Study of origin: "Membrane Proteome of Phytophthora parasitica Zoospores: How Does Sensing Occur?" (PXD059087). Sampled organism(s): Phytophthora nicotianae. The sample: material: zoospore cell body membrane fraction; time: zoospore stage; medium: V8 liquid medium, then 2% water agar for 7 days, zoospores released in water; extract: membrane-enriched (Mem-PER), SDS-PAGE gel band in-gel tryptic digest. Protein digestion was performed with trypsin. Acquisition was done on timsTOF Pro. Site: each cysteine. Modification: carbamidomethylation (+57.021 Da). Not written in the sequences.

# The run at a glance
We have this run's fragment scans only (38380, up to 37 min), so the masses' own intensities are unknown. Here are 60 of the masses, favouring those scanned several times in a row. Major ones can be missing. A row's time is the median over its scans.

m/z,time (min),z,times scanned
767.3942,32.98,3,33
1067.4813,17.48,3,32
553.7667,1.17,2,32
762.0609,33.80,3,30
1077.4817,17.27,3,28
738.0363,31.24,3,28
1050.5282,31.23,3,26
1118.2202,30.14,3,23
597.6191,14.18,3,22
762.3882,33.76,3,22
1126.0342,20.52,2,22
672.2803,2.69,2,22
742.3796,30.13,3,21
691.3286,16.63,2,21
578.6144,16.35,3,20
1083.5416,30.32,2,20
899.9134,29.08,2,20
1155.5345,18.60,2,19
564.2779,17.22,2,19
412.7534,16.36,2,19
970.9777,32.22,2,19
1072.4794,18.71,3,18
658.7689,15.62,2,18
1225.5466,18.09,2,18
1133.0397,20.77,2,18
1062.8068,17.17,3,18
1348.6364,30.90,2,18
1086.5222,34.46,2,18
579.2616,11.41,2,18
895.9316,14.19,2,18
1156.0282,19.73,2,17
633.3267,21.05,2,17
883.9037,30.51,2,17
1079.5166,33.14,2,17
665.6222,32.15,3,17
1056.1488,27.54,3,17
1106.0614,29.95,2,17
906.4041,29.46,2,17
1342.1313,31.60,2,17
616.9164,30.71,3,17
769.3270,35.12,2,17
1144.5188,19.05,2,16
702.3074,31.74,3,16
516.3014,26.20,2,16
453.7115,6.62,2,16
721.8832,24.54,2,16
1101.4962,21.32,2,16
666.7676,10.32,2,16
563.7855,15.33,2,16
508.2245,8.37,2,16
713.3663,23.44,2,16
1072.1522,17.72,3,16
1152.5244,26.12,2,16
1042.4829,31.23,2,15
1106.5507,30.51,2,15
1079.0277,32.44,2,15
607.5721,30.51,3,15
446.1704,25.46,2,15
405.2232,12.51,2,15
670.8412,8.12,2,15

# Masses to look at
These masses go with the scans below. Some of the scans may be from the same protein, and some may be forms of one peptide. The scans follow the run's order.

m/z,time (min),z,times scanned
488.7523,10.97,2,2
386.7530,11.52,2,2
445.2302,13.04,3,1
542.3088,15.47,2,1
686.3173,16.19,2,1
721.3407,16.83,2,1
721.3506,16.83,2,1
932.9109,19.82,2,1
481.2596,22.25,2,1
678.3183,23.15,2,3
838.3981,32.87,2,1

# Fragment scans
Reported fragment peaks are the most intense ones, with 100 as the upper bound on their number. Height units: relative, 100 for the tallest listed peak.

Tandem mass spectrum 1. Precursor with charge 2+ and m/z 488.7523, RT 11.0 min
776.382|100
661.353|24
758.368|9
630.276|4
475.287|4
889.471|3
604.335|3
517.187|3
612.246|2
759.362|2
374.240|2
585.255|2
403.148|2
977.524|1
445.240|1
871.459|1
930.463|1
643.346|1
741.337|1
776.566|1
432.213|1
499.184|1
Interpreted peaks:
374.240 y3 +NLK
475.287 y4 +T
604.335 y5 +E
661.353 y6 +G
776.382 y7 +D
889.471 y8 +L
445.240 y8²⁺
643.346 y6-H2O
758.368 y7-H2O
759.362 y7-NH3
871.459 y8-H2O
585.255 b6-H2O
403.148 int DGET
Rank 1: SLDGETNLK
Est. probability: 99%
From: Phospholipid-transporting ATPase (L916_05964, W2JAQ1)

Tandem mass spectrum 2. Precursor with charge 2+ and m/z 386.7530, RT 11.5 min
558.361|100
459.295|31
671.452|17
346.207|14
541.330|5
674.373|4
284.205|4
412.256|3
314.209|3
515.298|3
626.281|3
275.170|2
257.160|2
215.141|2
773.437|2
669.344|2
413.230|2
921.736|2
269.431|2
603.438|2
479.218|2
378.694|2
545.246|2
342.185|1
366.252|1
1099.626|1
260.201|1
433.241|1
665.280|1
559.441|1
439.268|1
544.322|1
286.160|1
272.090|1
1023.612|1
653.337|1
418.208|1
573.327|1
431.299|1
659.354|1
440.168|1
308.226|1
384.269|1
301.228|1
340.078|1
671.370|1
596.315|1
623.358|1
Interpreted peaks:
275.170 y2 +QK
346.207 y3 +A
459.295 y4 +I
558.361 y5 +V
671.452 y6 +L
215.141 b2 +TL
314.209 b3 +V
257.160 y2-H2O
541.330 y5-NH3
412.256 int VIAQ
Rank 1: TLVIAQK
Est. probability: 90%
From: Phospholipid-transporting ATPase (L916_05964, W2JAQ1)

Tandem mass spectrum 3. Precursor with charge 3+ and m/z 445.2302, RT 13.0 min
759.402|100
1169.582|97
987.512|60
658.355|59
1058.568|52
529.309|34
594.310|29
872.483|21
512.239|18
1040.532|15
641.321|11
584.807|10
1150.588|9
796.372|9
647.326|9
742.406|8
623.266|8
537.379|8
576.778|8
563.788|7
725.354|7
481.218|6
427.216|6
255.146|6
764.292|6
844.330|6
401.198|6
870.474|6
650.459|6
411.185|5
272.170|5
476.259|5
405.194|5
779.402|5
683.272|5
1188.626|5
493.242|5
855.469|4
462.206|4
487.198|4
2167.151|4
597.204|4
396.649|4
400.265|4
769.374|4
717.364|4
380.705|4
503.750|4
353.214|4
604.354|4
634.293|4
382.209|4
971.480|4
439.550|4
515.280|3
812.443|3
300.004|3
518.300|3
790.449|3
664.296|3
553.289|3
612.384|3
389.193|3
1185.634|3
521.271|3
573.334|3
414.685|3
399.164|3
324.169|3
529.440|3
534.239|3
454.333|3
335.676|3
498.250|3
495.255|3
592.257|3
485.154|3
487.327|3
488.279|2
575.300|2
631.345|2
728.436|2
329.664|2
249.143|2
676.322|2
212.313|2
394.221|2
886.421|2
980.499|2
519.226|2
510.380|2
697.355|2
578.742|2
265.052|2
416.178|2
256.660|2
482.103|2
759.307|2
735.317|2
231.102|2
Interpreted peaks:
272.170 y2 +PR
400.265 y3 +K
529.309 y4 +E
658.355 y5 +E
759.402 y6 +T
872.483 y7 +L
987.512 y8 +D
1058.568 y9 +A
462.206 b4
676.322 b6 +LT
255.146 y2-NH3
641.321 y5-NH3
855.469 y7-NH3
1040.532 y9-H2O
521.271 y9-NH3²⁺
1169.582 y10-NH3
584.807 y10-H2O²⁺
439.550 prec-NH3³⁺
Rank 1: FQADLTEEKPR
Est. probability: 99%
From: Phospholipid-transporting ATPase (L916_05964, W2JAQ1)

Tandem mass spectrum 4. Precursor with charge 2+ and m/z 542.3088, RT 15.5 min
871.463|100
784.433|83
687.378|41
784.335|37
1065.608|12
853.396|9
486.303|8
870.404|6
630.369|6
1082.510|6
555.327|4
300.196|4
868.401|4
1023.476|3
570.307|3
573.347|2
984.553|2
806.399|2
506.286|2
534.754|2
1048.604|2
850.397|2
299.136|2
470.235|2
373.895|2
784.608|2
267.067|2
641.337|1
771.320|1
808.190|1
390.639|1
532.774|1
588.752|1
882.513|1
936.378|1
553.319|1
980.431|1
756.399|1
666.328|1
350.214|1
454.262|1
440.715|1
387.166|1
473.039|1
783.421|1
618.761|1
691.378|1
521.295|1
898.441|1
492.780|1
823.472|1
Interpreted peaks:
486.303 y4
630.369 y6 +GS
687.378 y7 +G
784.433 y8 +P
871.463 y9 +S
984.553 y10 +L
492.780 y10²⁺
300.196 b3 +VLS
454.262 b5 +PG
555.327 y5-H2O
299.136 int SPGG
Rank 1: VLSPGGSPITR
Est. probability: 99%
From: Phospholipid-transporting ATPase (L916_05964, W2JAQ1)

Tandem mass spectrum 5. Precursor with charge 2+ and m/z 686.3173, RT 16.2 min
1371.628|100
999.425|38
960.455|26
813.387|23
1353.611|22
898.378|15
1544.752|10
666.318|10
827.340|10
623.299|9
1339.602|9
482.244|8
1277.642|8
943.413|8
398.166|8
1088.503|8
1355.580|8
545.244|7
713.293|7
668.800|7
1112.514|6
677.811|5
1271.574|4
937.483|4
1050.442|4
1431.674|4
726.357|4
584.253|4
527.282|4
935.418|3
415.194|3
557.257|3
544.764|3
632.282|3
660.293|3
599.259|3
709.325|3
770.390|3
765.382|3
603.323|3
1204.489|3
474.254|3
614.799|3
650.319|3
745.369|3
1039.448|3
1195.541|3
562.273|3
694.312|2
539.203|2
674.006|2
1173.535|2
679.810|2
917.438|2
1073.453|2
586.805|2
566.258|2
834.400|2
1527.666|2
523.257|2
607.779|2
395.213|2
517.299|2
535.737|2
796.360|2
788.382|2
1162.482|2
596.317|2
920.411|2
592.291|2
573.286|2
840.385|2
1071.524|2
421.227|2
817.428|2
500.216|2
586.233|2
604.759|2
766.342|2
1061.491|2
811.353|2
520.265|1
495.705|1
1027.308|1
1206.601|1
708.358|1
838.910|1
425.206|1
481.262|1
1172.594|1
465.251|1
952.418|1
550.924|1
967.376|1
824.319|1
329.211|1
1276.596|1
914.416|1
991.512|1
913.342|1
Interpreted peaks:
584.253 y4
713.293 y5 +E
827.340 y6 +N
898.378 y7 +A
999.425 y8 +T
500.216 y8²⁺
1112.514 y9 +L
474.254 b5
788.382 b8 +ANE
935.418 b9 +M(+15.99)
1050.442 b10 +D
1195.541 y10-H2O
527.282 b6-H2O
1371.628 prec
Rank 1: TGTLTANEM(+15.99)DFR
Est. probability: 99%
From: Phospholipid-transporting ATPase (L916_05964, W2JAQ1)

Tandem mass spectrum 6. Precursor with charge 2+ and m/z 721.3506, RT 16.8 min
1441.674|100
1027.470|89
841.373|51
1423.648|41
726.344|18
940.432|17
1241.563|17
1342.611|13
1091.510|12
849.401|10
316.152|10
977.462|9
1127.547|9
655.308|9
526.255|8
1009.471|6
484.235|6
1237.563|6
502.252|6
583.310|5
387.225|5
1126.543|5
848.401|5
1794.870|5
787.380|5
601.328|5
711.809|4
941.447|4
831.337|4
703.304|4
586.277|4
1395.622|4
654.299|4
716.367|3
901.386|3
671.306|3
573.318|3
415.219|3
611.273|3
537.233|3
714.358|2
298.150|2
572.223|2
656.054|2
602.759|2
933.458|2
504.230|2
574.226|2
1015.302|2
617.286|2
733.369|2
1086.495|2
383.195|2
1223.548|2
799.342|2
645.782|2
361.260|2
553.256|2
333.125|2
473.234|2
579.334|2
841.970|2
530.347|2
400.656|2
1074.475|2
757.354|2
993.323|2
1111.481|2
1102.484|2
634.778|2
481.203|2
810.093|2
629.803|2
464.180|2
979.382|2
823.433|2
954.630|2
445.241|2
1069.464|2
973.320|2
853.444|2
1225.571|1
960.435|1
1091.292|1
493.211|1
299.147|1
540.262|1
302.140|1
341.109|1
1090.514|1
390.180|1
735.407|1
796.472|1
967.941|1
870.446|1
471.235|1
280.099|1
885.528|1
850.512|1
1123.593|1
Interpreted peaks:
526.255 y4
655.308 y5 +E
726.344 y6 +A
841.373 y7 +D
940.432 y8 +V
1027.470 y9 +S
1126.543 y10 +V
1241.563 y11 +D
1342.611 y12 +T
316.152 b3 +VTD
415.219 b4 +V
502.252 b5 +S
601.328 b6 +V
787.380 b8 +DA
1009.471 y9-H2O
1223.548 y11-H2O
484.235 b5-H2O
583.310 b6-H2O
1086.495 b11-H2O
387.225 a4
1441.674 prec
Rank 1: VTDVSVDAESTYR
Est. probability: 99%
From: Phospholipid-transporting ATPase (L916_05964, W2JAQ1)

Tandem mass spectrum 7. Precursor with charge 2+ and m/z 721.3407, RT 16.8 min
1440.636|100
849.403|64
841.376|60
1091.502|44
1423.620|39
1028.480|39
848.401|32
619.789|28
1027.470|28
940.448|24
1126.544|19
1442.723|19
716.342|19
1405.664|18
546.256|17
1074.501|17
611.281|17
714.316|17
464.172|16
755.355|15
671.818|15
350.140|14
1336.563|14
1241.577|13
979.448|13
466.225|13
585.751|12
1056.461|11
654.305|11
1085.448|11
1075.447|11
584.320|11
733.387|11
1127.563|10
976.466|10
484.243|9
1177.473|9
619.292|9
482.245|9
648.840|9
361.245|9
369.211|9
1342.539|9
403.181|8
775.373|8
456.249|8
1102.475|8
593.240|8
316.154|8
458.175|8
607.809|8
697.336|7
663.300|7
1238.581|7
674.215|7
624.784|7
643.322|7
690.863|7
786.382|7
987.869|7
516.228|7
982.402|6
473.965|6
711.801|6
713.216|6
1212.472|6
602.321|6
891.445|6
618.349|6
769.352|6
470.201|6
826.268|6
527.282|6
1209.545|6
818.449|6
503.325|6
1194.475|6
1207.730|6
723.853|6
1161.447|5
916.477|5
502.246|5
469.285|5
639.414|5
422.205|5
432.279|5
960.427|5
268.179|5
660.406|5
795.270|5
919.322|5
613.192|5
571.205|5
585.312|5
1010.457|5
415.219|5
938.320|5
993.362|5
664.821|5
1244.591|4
The same precursor as scan 6 and at about the same time. The peaks in common include that scan's b3, b4, b5, y7, y8, y9, y10 and y11.
Interpreted peaks:
841.376 y7
940.448 y8 +V
1027.470 y9 +S
1126.544 y10 +V
1241.577 y11 +D
671.818 y12²⁺ +T
316.154 b3 +VTD
415.219 b4 +V
502.246 b5 +S
716.342 b7 +VD
422.205 y3-NH3
1010.457 y9-NH3
663.300 y12-NH3²⁺
484.243 b5-H2O
Rank 1: VTDVSVDAESTYR
Est. probability: 99%
From: Phospholipid-transporting ATPase (L916_05964, W2JAQ1)
Probable co-eluting peptide: DSFNQDDDAALTK, charge 2, m/z 720.32; its peaks: b3 350.140, y3 361.245, y5 503.325, y6 618.349, y8 848.401, y9 976.466

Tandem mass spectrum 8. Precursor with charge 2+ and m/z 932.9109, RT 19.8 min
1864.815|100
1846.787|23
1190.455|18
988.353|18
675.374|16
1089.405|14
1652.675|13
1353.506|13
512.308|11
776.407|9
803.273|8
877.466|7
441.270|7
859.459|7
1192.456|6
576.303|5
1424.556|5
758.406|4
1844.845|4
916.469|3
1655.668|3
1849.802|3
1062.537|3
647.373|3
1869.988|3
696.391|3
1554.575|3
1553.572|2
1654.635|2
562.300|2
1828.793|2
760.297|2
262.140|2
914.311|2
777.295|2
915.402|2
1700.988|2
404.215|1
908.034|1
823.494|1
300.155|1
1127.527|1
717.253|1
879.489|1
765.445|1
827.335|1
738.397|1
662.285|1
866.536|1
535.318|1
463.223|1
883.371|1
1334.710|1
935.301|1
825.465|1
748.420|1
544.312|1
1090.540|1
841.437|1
Interpreted peaks: none made
Rank 1: unassigned

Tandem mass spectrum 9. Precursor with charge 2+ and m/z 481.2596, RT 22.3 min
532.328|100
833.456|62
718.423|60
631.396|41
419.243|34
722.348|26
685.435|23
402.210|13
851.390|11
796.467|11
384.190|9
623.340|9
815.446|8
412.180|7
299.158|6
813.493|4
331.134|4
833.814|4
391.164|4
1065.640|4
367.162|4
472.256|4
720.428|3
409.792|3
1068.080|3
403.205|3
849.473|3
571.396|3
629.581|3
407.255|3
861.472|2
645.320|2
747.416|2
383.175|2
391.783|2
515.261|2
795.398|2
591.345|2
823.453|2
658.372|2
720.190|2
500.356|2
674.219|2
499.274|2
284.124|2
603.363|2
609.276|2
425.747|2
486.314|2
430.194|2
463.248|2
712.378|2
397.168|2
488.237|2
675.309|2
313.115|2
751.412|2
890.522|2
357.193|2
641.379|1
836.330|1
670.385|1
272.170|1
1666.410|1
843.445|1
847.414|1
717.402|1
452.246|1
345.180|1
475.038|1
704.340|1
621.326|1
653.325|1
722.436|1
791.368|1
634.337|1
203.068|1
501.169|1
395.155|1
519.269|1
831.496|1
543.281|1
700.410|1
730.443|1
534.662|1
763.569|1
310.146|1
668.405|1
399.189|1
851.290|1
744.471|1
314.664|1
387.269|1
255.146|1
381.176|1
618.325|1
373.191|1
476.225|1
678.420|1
Interpreted peaks:
272.170 y2 +PR
419.243 y3 +F
532.328 y4 +I
631.396 y5 +V
718.423 y6 +S
833.456 y7 +D
430.194 b5
543.281 b6 +I
255.146 y2-NH3
700.410 y6-H2O
815.446 y7-H2O
313.115 b4-H2O
412.180 b5-H2O
472.256 prec-H2O²⁺
203.068 int DS
Rank 1: GADSVIFPR
Est. probability: 99%
From: Phospholipid-transporting ATPase (L916_05964, W2JAQ1)
Probable co-eluting peptide: FQNALLVR, charge 2, m/z 480.79; its peaks: y4 500.356, y5 571.396, y6 685.435, y7 813.493

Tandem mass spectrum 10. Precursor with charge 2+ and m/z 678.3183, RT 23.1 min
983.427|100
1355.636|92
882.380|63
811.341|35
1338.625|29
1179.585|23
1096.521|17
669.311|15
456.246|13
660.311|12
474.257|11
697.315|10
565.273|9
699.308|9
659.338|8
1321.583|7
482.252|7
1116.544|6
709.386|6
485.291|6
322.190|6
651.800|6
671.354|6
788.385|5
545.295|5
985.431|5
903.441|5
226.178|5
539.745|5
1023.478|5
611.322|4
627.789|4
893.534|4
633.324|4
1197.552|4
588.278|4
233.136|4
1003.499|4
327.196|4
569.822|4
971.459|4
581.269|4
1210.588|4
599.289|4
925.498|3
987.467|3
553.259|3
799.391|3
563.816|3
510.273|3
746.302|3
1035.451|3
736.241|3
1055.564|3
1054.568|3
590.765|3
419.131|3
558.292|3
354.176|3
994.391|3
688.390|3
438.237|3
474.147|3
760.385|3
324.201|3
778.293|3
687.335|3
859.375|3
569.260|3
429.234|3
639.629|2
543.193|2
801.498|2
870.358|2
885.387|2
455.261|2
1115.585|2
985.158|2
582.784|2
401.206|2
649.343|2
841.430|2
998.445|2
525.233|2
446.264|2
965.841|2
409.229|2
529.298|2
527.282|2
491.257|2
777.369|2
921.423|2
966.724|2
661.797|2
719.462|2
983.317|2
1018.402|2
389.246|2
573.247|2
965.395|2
Relative to scan 5, this peptide measures about 16.00 Da lighter. The peaks in common include scan 5's b5 and b8. Shifted by that mass: that scan's y6 to 811.341, y7 to 882.380, y8 to 983.427, y9 to 1096.521.
Interpreted peaks:
322.190 y2 +FR
811.341 y6
882.380 y7 +A
983.427 y8 +T
1096.521 y9 +L
1197.552 y10 +T
599.289 y10²⁺
627.789 y11²⁺ +G
474.257 b5
545.295 b6 +A
659.338 b7 +N
788.385 b8 +E
539.745 y9-H2O²⁺
590.765 y10-NH3²⁺
456.246 b5-H2O
527.282 b6-H2O
446.264 a5
760.385 a8
669.311 prec-H2O²⁺
1355.636 prec
Rank 1: TGTLTANEMDFR
Est. probability: 99%
From: Phospholipid-transporting ATPase (L916_05964, W2JAQ1)

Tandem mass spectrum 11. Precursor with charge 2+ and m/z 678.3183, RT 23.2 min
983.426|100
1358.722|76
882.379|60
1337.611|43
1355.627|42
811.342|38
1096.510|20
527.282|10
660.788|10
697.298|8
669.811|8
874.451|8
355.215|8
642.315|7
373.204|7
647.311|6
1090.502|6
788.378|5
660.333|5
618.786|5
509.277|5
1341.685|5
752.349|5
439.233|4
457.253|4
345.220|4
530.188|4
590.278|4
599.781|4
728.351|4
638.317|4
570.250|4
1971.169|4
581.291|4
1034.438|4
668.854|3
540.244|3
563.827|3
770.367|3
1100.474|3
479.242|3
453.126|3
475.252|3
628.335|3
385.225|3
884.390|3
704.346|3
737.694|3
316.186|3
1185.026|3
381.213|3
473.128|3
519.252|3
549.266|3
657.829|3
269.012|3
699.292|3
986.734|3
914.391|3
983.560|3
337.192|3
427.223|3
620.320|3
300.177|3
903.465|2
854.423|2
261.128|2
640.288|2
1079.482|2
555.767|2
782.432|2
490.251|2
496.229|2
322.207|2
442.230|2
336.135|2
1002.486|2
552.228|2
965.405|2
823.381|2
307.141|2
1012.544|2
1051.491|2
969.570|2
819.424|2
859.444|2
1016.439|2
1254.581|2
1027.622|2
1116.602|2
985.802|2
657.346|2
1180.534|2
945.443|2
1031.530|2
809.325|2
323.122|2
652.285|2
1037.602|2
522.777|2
Same precursor as scan 10 and at about the same time. Recurring here: scan 10's b8, y6, y7, y8 and y9.
Interpreted peaks:
697.298 y5
811.342 y6 +N
882.379 y7 +A
983.426 y8 +T
1096.510 y9 +L
1254.581 y11 +GT
373.204 b4
788.378 b8
1034.438 b10 +MD
1079.482 y9-NH3
540.244 y9-NH3²⁺
1180.534 y10-NH3
590.278 y10-H2O²⁺
618.786 y11-H2O²⁺
527.282 b6-H2O
642.315 b7-NH3
770.367 b8-H2O
1016.439 b10-H2O
1355.627 prec
316.186 int TLT
Rank 1: TGTLTANEMDFR
Est. probability: 99%
From: Phospholipid-transporting ATPase (L916_05964, W2JAQ1)

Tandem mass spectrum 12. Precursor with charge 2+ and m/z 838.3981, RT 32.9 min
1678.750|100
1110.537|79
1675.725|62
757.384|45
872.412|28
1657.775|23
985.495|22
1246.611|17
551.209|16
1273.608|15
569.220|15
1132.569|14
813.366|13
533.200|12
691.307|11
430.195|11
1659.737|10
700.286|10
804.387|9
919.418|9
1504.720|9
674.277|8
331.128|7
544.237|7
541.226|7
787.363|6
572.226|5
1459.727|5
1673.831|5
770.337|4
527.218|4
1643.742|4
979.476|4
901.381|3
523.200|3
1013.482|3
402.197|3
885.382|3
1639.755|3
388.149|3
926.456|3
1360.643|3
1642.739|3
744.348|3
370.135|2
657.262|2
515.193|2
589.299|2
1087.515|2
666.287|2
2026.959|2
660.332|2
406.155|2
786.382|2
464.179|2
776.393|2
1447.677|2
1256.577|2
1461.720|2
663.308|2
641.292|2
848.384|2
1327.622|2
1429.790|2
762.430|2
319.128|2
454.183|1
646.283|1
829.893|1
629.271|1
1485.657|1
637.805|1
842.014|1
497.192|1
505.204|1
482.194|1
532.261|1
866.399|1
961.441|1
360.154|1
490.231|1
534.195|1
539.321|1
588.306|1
Interpreted peaks:
589.299 y5
660.332 y6 +A
757.384 y7 +P
872.412 y8 +D
985.495 y9 +L
1132.569 y10 +F
1246.611 y11 +N
1459.727 y13 +NV
331.128 b3 +TDN
430.195 b4 +V
544.237 b5 +N
691.307 b6 +F
804.387 b7 +L
919.418 b8 +D
1087.515 b10 +PA
527.218 b5-NH3
674.277 b6-NH3
786.382 b7-H2O
787.363 b7-NH3
402.197 a4
663.308 a6
776.393 a7
829.893 prec-NH3²⁺
490.231 int NFLD
Rank 1: TDNVNFLDPAGDLER
Est. probability: 99%
From: Phospholipid-transporting ATPase (L916_05964, W2JAQ1)

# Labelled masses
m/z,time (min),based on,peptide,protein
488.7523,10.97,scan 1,SLDGETNLK,Phospholipid-transporting ATPase (W2JAQ1)
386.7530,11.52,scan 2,TLVIAQK,Phospholipid-transporting ATPase (W2JAQ1)
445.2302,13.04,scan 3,FQADLTEEKPR,Phospholipid-transporting ATPase (W2JAQ1)
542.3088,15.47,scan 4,VLSPGGSPITR,Phospholipid-transporting ATPase (W2JAQ1)
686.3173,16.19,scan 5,TGTLTANEM(+15.99)DFR,Phospholipid-transporting ATPase (W2JAQ1)
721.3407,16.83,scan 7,VTDVSVDAESTYR,Phospholipid-transporting ATPase (W2JAQ1)
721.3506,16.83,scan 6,VTDVSVDAESTYR,Phospholipid-transporting ATPase (W2JAQ1)
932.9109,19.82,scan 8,unassigned,-
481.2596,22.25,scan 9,GADSVIFPR,Phospholipid-transporting ATPase (W2JAQ1)
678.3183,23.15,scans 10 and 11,TGTLTANEMDFR,Phospholipid-transporting ATPase (W2JAQ1)
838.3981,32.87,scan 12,TDNVNFLDPAGDLER,Phospholipid-transporting ATPase (W2JAQ1)

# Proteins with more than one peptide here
- Scans 1, 2, 3, 4, 5, 6, 7, 9, 10, 11 and 12: 8 peptides of Phospholipid-transporting ATPase (L916_05964, W2JAQ1). These scans cover residues 44-56, 276-284, 510-521, 565-579, 694-702, 729-735, 1250-1260 and 1317-1327 of its 1516 residues.